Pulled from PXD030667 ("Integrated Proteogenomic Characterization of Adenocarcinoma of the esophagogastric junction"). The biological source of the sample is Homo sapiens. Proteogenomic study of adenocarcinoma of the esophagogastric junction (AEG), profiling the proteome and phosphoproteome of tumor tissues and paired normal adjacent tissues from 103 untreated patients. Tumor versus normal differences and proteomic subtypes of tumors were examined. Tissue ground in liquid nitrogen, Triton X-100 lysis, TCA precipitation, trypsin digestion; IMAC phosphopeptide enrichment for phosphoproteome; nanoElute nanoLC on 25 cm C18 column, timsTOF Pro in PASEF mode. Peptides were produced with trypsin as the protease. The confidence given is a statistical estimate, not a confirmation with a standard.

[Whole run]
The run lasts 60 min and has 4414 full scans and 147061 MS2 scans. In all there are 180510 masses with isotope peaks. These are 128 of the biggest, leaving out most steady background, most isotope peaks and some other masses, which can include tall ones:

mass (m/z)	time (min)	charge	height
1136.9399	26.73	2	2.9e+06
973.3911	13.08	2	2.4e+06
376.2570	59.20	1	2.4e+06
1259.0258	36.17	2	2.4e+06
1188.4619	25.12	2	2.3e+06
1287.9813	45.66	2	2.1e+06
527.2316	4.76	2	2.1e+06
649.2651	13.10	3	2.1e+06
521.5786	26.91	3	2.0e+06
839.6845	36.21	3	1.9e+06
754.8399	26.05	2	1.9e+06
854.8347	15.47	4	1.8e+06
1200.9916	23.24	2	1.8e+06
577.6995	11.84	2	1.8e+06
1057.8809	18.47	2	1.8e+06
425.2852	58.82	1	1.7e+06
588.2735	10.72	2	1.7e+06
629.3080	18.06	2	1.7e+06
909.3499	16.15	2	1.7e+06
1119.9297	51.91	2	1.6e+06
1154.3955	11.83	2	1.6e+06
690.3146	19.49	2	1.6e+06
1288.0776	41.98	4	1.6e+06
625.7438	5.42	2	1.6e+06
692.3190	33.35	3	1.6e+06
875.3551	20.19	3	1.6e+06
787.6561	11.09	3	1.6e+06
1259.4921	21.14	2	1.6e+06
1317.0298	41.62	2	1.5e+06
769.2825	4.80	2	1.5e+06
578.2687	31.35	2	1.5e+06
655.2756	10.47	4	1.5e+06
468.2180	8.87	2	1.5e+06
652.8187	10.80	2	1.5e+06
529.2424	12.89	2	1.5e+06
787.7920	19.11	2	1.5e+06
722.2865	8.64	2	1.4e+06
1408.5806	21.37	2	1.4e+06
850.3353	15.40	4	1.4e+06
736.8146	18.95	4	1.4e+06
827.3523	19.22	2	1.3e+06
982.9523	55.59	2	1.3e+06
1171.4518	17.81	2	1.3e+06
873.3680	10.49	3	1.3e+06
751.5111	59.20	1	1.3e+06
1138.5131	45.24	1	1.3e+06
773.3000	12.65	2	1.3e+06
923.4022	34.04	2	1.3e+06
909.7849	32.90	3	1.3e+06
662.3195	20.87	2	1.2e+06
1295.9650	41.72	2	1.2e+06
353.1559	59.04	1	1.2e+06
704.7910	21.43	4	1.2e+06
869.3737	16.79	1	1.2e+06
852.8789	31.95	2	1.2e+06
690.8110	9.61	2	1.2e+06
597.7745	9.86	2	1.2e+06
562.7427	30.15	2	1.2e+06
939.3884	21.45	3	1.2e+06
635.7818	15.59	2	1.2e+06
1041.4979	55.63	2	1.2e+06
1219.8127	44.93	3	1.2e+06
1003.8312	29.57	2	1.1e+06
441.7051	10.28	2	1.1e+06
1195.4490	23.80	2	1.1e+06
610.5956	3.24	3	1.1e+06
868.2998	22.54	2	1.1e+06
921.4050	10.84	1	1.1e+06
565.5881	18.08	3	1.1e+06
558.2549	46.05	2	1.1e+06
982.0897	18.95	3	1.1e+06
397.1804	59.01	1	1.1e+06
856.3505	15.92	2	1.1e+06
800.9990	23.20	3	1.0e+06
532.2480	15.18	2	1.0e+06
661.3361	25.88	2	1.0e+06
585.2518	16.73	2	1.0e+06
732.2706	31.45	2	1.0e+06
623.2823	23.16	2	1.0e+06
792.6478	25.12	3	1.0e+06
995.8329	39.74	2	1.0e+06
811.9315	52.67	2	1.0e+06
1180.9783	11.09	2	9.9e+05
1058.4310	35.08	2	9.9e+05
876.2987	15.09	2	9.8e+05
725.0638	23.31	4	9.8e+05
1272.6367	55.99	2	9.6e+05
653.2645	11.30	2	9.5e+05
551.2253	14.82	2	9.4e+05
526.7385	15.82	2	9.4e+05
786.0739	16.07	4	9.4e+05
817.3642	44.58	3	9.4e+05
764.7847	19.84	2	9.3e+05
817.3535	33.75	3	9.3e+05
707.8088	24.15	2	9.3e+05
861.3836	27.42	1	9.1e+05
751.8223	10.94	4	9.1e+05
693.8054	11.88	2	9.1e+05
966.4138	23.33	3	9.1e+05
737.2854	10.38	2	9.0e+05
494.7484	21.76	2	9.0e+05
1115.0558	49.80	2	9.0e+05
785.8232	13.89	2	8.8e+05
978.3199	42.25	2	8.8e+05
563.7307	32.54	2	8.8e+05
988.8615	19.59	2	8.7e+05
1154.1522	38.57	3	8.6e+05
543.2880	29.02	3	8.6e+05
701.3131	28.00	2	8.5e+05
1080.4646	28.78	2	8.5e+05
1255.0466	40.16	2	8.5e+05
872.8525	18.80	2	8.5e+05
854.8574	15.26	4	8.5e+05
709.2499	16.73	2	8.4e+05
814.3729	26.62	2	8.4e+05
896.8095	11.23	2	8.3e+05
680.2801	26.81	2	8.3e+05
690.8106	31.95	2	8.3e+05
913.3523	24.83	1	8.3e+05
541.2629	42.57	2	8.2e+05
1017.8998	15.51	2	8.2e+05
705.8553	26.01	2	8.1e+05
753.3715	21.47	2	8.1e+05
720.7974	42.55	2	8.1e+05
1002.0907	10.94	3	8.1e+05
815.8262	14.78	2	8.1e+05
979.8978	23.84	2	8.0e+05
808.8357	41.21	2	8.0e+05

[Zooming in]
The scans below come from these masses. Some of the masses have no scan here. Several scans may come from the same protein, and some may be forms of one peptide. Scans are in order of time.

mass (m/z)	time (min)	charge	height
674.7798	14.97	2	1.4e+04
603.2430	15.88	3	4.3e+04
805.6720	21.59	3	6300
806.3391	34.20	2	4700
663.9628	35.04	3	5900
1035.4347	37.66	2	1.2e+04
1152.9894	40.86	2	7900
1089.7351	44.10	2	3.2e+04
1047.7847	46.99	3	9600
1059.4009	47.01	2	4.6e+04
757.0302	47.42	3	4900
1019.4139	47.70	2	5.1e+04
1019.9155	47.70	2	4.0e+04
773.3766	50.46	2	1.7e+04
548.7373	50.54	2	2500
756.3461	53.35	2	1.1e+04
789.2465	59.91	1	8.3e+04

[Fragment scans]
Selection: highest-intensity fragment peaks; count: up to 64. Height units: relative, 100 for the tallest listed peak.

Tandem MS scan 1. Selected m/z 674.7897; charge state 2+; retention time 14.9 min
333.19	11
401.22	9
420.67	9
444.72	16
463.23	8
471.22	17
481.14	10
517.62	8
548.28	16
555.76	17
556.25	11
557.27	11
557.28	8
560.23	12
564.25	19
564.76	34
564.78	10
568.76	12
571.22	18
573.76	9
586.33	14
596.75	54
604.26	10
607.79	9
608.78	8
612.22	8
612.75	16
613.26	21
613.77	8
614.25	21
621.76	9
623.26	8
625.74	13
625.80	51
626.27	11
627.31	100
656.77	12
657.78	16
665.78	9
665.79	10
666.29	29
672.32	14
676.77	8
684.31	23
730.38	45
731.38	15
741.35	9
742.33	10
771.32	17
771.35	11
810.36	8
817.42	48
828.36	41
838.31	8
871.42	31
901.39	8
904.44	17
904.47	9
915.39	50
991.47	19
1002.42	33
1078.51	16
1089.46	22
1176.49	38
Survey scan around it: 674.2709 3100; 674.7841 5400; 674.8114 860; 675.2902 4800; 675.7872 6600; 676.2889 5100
Potential peptides:
- ATSSSSGSLS(ph)ATGR 85%
- ATSSSSGSLSAT(ph)GR 10%
Peak assignments (best match):
- y3, 333.19
- b7-18, 560.23
- y5, 571.22
- y6-98, 586.33
- prec-98^2, 625.80
- prec-18^2, 665.79
- prec-17^2, 666.29
- y6, 684.31
- y8-98, 730.38
- y7, 771.35
- y8-18, 810.36
- y9-98, 817.42
- y8, 828.36
- y10-98, 904.44
- y9, 915.39
- y11-98, 991.47
- y10, 1002.42
- y12-98, 1078.51
- y11, 1089.46
- y12, 1176.49

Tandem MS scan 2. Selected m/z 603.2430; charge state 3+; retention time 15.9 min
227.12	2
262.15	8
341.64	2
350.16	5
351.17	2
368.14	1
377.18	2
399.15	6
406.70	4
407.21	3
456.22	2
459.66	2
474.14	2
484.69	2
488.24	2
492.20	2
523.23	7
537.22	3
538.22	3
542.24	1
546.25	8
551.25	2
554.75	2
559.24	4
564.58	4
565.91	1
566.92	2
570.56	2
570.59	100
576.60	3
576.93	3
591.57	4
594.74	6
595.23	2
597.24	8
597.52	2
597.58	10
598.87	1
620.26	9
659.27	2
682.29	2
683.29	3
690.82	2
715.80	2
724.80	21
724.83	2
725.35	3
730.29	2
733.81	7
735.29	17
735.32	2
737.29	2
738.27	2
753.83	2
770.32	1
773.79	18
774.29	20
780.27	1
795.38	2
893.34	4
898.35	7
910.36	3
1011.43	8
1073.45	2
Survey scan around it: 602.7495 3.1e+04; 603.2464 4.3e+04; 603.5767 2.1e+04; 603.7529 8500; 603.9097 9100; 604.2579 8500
Potential peptides:
- SRS(ph)RDDLYDQDDSR 80%
- S(ph)RSRDDLYDQDDSR 15%
Peak assignments (best match):
- b2-17, 227.12
- y2, 262.15
- b5^2, 341.64
- b6-98^2, 350.16
- y6^2, 368.14
- y3, 377.18
- b6^2, 399.15
- b7-98^2, 406.70
- b8-98^2, 488.24
- y4, 492.20
- b8^2, 537.22
- prec-98^3, 570.59
- b9^2, 594.74
- int. RS(ph)RD, 595.23
- prec-18^3, 597.24
- prec-17^3, 597.58
- y5, 620.26
- b12-98^2, 724.80
- y12-98^2, 733.81
- y6, 735.29
- b12^2, 773.79
- y12-17^2, 774.29
- b6-17, 780.27
- b7-17, 893.34
- y7, 898.35
- b7, 910.36
- y8, 1011.43
- b8, 1073.45

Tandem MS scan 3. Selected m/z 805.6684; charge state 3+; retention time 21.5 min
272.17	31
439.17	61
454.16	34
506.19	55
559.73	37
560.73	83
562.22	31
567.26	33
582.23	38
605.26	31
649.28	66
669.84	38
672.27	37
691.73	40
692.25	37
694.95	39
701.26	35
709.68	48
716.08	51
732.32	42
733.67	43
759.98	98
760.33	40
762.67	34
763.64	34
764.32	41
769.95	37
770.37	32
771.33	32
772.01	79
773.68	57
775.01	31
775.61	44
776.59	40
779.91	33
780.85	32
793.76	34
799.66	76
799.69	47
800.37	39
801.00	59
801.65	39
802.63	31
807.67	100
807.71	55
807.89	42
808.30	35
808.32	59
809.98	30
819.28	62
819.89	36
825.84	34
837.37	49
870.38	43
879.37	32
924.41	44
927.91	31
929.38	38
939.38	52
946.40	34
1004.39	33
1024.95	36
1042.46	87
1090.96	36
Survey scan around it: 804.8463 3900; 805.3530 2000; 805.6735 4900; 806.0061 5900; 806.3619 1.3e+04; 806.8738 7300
Potential peptides:
- HPPDDDLSQDSPEQEASKS(ph)PR 75%
- HPPDDDLSQDSPEQEAS(ph)KSPR 10%
- something else 15%
Peak assignments (best match):
- y2, 272.17
- y3, 439.17
- b10^2, 560.73
- b5, 562.22
- y4, 567.26
- y20^3, 759.98
- prec-18^3, 799.66
- y19^2, 1090.96

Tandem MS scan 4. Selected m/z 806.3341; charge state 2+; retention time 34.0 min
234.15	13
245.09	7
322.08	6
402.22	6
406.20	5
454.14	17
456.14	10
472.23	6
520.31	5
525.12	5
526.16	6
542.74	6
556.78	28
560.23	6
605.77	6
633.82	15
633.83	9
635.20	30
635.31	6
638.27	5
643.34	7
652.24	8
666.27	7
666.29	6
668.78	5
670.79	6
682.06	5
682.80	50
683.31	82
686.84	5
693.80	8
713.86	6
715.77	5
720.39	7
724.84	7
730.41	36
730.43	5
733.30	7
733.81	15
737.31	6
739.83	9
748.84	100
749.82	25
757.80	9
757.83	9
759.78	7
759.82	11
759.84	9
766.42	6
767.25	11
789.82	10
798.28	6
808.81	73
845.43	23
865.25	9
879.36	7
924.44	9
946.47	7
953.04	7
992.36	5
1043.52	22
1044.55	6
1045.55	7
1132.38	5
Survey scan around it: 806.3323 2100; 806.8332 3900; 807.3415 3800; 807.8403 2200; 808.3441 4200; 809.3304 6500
Potential peptides:
- C(cam)SPGS(ph)PTDPNATLSK 99%
Peak assignments:
- y2, 234.15
- int. PGS(ph), 322.08
- y11-98^2, 556.78
- y11^2, 605.77
- y13-98^2, 633.82
- int. PGS(ph)PTD, 635.20
- y13^2, 682.80
- y13^2+i, 683.31
- y7, 730.41
- b7, 767.25
- y8, 845.43
- y9, 946.47
- y10, 1043.52

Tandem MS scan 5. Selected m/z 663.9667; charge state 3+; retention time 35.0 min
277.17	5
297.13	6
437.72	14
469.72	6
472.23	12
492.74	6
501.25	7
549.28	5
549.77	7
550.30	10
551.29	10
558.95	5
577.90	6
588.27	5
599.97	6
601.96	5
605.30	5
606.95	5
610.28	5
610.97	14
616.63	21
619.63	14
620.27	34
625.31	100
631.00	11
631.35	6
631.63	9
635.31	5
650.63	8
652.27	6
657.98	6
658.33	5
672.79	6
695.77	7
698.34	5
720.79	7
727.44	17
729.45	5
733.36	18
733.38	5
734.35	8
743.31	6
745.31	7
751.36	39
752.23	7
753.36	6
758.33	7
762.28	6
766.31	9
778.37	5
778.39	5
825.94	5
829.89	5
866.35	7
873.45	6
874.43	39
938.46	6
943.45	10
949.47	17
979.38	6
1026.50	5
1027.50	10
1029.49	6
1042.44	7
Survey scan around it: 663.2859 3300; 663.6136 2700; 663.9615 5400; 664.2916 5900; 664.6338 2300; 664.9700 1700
Potential peptides:
- LDHALNSPTS(ph)PC(cam)EEVIK 90%
Peak assignments:
- y7^2, 437.72
- y8-98^2, 472.23
- b5, 550.30
- y10^2, 620.27
- b7-18, 733.36
- b7-17, 734.35
- b7, 751.36
- int. PTS(ph)PC(cam)E, 752.23
- y7, 874.43
- y8-98, 943.45
- b9, 949.47

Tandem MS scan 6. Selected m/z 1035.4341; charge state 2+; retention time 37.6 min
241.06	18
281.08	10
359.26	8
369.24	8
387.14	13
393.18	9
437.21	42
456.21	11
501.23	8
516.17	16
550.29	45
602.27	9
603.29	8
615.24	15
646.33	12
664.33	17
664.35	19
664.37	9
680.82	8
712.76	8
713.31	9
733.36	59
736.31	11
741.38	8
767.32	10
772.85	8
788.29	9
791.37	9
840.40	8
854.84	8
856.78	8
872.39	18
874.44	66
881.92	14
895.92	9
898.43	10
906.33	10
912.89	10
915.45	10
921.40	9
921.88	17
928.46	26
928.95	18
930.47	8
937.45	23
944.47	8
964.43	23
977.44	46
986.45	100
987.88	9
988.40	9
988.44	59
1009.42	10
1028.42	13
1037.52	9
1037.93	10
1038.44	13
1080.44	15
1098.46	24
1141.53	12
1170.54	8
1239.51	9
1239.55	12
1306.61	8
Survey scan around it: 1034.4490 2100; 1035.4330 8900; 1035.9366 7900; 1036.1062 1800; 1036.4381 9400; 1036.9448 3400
Potential peptides:
- LDHALNS(ph)PTS(ph)PC(cam)EEVIK 85%
- LDHALNS(ph)PT(ph)SPC(cam)EEVIK 5%
Peak assignments (best match):
- b4, 437.21
- b5, 550.29
- int. PC(cam)EEV, 615.24
- b6-18, 646.33
- b6, 664.35
- b7-98, 733.36
- y15-98^2, 872.39
- y7, 874.44
- prec-98^2, 986.45
- b10-98, 1098.46
- y10, 1239.55

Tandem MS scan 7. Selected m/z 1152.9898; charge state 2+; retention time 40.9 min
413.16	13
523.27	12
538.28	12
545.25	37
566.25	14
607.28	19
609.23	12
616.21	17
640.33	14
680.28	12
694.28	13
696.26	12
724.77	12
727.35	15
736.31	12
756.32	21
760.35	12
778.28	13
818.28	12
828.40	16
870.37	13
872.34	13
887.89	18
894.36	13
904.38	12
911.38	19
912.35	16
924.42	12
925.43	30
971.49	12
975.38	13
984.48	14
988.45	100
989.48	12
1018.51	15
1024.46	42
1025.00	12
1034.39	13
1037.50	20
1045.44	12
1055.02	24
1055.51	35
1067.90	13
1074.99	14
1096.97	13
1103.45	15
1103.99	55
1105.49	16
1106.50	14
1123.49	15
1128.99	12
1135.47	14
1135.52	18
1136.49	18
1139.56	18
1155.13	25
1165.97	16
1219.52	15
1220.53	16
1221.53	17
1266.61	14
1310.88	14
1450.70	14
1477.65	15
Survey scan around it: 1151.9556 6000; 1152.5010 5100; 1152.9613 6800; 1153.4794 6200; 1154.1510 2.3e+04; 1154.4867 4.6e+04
Potential peptides:
- ARS(ph)VDALDDLT(ph)PPSTAESGSR 80%
- something else 20%
Peak assignments:
- b5, 609.23
- b6, 680.28
- b13^2, 756.32
- b9-98, 925.43
- y10, 988.45
- prec-98^2, 1103.99
- b10, 1136.49
- b11-98, 1219.52
- b11-98+i, 1220.53
- b11-98+2i, 1221.53

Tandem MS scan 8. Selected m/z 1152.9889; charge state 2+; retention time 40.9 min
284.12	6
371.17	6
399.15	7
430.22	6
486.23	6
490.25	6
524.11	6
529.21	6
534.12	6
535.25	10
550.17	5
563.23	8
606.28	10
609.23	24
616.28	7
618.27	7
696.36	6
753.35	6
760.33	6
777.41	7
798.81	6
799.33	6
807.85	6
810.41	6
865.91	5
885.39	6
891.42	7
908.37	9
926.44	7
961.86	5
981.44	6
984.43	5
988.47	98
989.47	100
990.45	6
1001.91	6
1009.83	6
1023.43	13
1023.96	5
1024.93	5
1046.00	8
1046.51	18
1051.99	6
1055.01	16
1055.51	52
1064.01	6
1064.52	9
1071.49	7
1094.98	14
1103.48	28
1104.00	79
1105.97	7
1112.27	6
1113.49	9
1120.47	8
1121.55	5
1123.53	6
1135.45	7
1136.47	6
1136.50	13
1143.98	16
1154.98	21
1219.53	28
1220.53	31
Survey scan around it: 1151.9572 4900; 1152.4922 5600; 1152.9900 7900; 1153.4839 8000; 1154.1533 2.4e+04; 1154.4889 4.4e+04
Potential peptides:
- ARS(ph)VDALDDLT(ph)PPSTAESGSR 90%
Peak assignments:
- y10-17^2, 486.23
- y5, 535.25
- y6, 606.28
- b5, 609.23
- b8-98, 810.41
- y9, 891.42
- y10, 988.47
- y10+i, 989.47
- y19-98^2, 990.45
- b9, 1023.43
- prec-98^2, 1104.00
- b10, 1136.50
- prec-18^2, 1143.98
- b11-98, 1219.53
- b11-98+i, 1220.53

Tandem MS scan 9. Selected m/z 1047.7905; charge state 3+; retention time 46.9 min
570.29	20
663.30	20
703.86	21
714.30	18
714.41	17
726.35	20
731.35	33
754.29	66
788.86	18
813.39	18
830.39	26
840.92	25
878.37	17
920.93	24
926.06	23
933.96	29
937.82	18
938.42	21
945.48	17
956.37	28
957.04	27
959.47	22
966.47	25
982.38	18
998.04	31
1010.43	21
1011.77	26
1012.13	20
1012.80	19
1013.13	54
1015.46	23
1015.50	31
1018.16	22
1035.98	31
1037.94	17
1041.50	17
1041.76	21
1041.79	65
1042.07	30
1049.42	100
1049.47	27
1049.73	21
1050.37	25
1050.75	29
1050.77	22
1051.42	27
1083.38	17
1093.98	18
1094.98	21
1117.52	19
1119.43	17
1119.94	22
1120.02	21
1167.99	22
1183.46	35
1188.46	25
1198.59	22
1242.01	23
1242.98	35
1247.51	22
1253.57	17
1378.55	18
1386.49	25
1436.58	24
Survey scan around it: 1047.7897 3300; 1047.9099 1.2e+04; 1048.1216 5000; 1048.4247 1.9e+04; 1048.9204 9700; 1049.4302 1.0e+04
Potential peptides: unknown

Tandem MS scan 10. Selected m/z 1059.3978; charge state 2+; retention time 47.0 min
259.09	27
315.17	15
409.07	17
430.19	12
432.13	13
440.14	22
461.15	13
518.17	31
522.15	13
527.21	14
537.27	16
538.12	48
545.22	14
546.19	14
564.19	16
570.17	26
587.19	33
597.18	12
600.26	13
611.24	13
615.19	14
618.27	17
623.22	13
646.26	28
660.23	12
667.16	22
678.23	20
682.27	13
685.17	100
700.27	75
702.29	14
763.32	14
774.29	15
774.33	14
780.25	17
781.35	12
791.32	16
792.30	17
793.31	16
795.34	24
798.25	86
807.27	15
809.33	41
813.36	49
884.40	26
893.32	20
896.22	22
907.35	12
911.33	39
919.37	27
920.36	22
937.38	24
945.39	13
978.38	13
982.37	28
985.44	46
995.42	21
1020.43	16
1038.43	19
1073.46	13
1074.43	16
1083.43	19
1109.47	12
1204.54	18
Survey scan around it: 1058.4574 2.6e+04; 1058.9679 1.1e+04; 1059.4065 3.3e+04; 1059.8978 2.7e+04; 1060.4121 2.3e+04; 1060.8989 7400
Potential peptides:
- LNSDDTYQTALLS(ph)GS(ph)DEE 99%
Peak assignments:
- y2-18, 259.09
- b3, 315.17
- b4, 430.19
- int. NSDD, 432.13
- y4-98, 461.15
- y5-98, 518.17
- b5-18, 527.21
- b5, 545.22
- a6, 618.27
- b6, 646.26
- y6-98, 685.17
- b7-18, 791.32
- b7-17, 792.30
- y7-98, 798.25
- b7, 809.33
- y7, 896.22
- y8-98, 911.33
- b8-18, 919.37
- b8-17, 920.36
- b8, 937.38
- y9-98, 982.37
- b9-18, 1020.43
- b9, 1038.43
- y10-98, 1083.43
- b10, 1109.47
- b11-18, 1204.54

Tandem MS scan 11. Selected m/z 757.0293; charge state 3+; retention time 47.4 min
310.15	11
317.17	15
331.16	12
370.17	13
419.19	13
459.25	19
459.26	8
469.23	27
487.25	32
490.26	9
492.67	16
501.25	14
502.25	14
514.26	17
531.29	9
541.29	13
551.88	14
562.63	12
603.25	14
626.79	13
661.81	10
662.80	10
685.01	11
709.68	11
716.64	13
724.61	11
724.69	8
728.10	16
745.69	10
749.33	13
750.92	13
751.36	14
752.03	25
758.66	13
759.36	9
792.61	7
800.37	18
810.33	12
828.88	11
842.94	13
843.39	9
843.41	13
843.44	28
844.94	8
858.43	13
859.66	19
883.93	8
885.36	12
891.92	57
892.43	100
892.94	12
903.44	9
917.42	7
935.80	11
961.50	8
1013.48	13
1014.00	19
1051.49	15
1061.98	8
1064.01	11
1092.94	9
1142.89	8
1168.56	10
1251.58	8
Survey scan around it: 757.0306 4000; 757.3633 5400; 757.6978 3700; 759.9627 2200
Potential peptides:
- AATSGVPSIYAPSTYAHLS(ph)PAK 60%
- AATSGVPSIYAPSTY(ph)AHLSPAK 15%
- AATSGVPSIYAPS(ph)TYAHLSPAK 5%
- something else 20%
Peak assignments (best match):
- b4, 331.16
- b5-18, 370.17
- int. YAPS, 419.19
- b6-18, 469.23
- b6, 487.25
- y12^2, 661.81
- y20^3, 709.68
- prec-17^3, 751.36
- y16-98^2, 842.94
- y15^2, 843.41
- y16^2, 891.92
- y16^2+i, 892.43
- y19^2, 1013.48
- b21^2, 1061.98
- y20^2, 1064.01
- y11, 1251.58

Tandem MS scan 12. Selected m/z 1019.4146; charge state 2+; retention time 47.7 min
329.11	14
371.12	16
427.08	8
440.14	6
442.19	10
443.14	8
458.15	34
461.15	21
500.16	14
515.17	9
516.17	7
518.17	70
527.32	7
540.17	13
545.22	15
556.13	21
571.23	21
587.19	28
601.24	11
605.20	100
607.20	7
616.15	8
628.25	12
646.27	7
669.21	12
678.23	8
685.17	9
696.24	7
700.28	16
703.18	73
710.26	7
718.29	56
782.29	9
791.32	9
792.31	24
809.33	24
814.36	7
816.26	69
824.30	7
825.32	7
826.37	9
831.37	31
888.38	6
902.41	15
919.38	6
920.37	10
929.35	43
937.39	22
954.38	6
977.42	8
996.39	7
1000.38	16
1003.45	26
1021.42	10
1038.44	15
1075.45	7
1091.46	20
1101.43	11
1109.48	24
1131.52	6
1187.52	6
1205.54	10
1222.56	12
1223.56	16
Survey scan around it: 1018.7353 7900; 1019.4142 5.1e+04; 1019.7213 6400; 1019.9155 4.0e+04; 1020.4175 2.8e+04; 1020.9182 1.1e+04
Relative to scan 10, the neutral mass is about 79.97 Da lighter. Shared peaks include scan 10's b5, b6, b7, b8, b9 and b10. Shifted by that mass: that scan's y7 to 816.26.
Potential peptides:
- LNSDDTYQTALLSGS(ph)DEE 98%
Peak assignments:
- int. SGS(ph)D, 427.08
- y4-98, 461.15
- y5-98, 518.17
- b5, 545.22
- y6-98, 605.20
- y5, 616.15
- b6-18, 628.25
- b6, 646.27
- y6-18, 685.17
- y6, 703.18
- y7-98, 718.29
- b7-18, 791.32
- b7-17, 792.31
- b7, 809.33
- y7, 816.26
- y8-98, 831.37
- y9-98, 902.41
- b8-18, 919.38
- b8-17, 920.37
- y8, 929.35
- b8, 937.39
- y9, 1000.38
- y10-98, 1003.45
- b9-17, 1021.42
- b9, 1038.44
- b10-18, 1091.46
- y10, 1101.43
- b10, 1109.48
- y11-98, 1131.52
- b11-17, 1205.54
- b11, 1222.56
- b11+i, 1223.56

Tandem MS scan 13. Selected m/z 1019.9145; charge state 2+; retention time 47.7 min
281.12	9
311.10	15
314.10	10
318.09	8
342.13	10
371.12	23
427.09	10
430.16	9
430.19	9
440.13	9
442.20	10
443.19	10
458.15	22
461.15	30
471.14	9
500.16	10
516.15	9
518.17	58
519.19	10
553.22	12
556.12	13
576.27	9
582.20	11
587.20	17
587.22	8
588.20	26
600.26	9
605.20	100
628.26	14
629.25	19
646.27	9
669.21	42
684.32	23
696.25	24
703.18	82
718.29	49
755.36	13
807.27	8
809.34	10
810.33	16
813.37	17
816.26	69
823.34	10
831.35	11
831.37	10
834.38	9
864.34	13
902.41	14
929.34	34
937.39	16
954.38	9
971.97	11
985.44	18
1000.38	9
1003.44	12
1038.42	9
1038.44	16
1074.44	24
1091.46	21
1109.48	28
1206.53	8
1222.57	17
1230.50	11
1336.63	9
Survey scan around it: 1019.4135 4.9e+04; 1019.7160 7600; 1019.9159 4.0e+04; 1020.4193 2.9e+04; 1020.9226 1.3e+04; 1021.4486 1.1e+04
Potential peptides:
- LNSDDTYQTALLSGS(ph)DEE at M+1 95%
Peak assignments:
- int. SDD, 318.09
- b4, 430.19
- y4-98, 461.15
- y5-98, 518.17
- y6-98, 605.20
- b6-18, 628.26
- b6-17, 629.25
- b6, 646.27
- y6, 703.18
- y7-98, 718.29
- b7, 809.34
- y7, 816.26
- y8-98, 831.37
- y9-98, 902.41
- y8, 929.34
- b8, 937.39
- y9, 1000.38
- y10-98, 1003.44
- b9, 1038.44
- b10-18, 1091.46
- b10, 1109.48
- b11, 1222.57

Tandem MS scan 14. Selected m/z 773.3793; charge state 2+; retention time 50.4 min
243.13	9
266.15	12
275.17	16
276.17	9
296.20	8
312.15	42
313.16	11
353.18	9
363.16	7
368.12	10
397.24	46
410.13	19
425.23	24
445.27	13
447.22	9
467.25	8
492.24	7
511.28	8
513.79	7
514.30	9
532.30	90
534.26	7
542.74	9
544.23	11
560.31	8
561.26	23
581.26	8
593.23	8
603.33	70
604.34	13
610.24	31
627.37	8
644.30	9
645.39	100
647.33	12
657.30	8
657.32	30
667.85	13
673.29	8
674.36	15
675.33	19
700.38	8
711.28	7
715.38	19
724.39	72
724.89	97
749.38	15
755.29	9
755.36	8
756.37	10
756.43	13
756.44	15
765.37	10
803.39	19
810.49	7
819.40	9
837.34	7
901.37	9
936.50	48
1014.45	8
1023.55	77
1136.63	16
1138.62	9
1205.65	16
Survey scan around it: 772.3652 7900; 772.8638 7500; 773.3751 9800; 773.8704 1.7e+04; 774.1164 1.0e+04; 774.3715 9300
Potential peptides:
- LES(ph)LSYQLSGLQK 99%
Peak assignments:
- b2, 243.13
- y2, 275.17
- b3-98, 312.15
- int. S(ph)LS, 368.12
- b3, 410.13
- b4-98, 425.23
- y4, 445.27
- y5-18, 514.30
- y5, 532.30
- y10-17^2, 560.31
- y11-98^2, 603.33
- b5, 610.24
- y6-18, 627.37
- y6, 645.39
- y12-98^2, 667.85
- b6-98, 675.33
- prec-98^2, 724.39
- prec-98^2+i, 724.89
- b6-18, 755.29
- y7-17, 756.43
- b7-98, 803.39
- b7, 901.37
- y8, 936.50
- b8, 1014.45
- y9, 1023.55
- y10, 1136.63
- y11-98, 1205.65

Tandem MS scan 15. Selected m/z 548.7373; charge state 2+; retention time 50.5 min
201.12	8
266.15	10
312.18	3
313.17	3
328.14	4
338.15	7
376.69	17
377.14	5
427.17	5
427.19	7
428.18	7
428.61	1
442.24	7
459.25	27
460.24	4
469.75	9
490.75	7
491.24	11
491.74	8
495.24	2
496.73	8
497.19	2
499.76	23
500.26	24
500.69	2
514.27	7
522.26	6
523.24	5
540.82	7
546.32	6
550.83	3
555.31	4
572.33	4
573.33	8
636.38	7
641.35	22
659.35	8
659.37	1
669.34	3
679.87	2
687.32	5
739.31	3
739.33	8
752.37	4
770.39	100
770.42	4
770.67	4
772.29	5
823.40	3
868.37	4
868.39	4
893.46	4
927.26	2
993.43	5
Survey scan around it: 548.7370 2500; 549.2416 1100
Potential peptides:
- DLES(ph)LFHR 99%
Peak assignments:
- a2, 201.12
- y2, 312.18
- b4-98, 427.19
- y7-98^2, 442.24
- y3, 459.25
- y7^2, 491.24
- prec-98^2, 499.76
- prec-98^2+i, 500.26
- y4-17, 555.31
- y4, 572.33
- y5-98, 641.35
- b6-98, 687.32
- y5, 739.33
- y6-98, 770.39
- y6, 868.37

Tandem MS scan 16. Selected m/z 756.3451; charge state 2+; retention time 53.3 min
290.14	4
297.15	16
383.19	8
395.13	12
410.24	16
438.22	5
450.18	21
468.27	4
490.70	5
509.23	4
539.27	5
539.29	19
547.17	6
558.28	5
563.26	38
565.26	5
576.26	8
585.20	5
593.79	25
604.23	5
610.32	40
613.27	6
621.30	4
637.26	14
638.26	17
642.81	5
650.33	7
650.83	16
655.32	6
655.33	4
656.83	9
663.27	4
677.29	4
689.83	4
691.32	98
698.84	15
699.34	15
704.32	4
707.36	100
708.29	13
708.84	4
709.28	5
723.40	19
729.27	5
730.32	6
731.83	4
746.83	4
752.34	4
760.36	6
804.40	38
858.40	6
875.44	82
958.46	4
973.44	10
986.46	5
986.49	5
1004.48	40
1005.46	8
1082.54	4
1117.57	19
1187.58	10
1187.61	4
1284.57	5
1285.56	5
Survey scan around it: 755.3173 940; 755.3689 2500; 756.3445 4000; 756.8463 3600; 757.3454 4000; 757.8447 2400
Potential peptides:
- NLS(ph)LEAIQLC(cam)DR 99%
Peak assignments:
- y2, 290.14
- b3-98, 297.15
- b3, 395.13
- b4-98, 410.24
- y7^2, 438.22
- y3, 450.18
- b5-98, 539.29
- y4, 563.26
- y10-98^2, 593.79
- b6-98, 610.32
- b5, 637.26
- y11-98^2, 650.33
- y5, 691.32
- y11^2, 699.34
- prec-98^2, 707.36
- b6, 708.29
- b7-98, 723.40
- y6, 804.40
- y7-17, 858.40
- y7, 875.44
- y8-18, 986.46
- y8, 1004.48
- y9, 1117.57
- y10, 1284.57

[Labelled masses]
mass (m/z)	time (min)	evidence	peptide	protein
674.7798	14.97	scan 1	ATSSSSGSLS(ph)ATGR (site uncertain)	LMNB2
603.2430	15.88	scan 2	SRS(ph)RDDLYDQDDSR (site uncertain)	LSR
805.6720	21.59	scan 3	HPPDDDLSQDSPEQEASKS(ph)PR (site uncertain)	FOXJ2
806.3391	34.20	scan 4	C(cam)SPGS(ph)PTDPNATLSK	FOXJ2
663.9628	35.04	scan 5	LDHALNSPTS(ph)PC(cam)EEVIK	PHYHIPL
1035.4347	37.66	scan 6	LDHALNS(ph)PTS(ph)PC(cam)EEVIK (site uncertain)	PHYHIPL
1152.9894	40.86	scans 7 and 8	ARS(ph)VDALDDLT(ph)PPSTAESGSR	LSR
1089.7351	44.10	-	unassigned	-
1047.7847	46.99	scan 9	unassigned	-
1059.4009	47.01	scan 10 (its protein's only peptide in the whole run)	LNSDDTYQTALLS(ph)GS(ph)DEE	TMEM45B (rests on one peptide)
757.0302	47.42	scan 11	AATSGVPSIYAPSTYAHLS(ph)PAK (site uncertain)	LSR
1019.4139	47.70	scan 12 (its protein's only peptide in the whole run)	LNSDDTYQTALLSGS(ph)DEE	TMEM45B (rests on one peptide)
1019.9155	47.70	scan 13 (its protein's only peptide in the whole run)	LNSDDTYQTALLSGS(ph)DEE at M+1	TMEM45B (rests on one peptide)
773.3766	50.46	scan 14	LES(ph)LSYQLSGLQK	LMNB2
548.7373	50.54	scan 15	DLES(ph)LFHR	LMNB2
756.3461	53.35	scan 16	NLS(ph)LEAIQLC(cam)DR	PHYHIPL
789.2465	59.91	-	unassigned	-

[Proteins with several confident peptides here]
- Scans 1, 14 and 15: 3 peptides of Lamin-B2 (LMNB2, Q03252). These scans cover residues 151-158, 314-326 and 417-430 of its 620 residues.
- Scans 2, 8 and 11: 3 peptides of Lipolysis-stimulated lipoprotein receptor (LSR, Q86X29). These scans cover residues 314-335, 491-511 and 528-541 of its 649 residues. Scan 7 may belong here too.
- Scans 3 and 4: 2 peptides of Forkhead box protein J2 (FOXJ2, Q9P0K8). These scans cover residues 42-56 and 154-174 of its 574 residues.
- Scans 5, 6 and 16: 2 peptides of Phytanoyl-CoA hydroxylase-interacting protein-like (PHYHIPL, Q96FC7). These scans cover residues 6-34 of its 376 residues.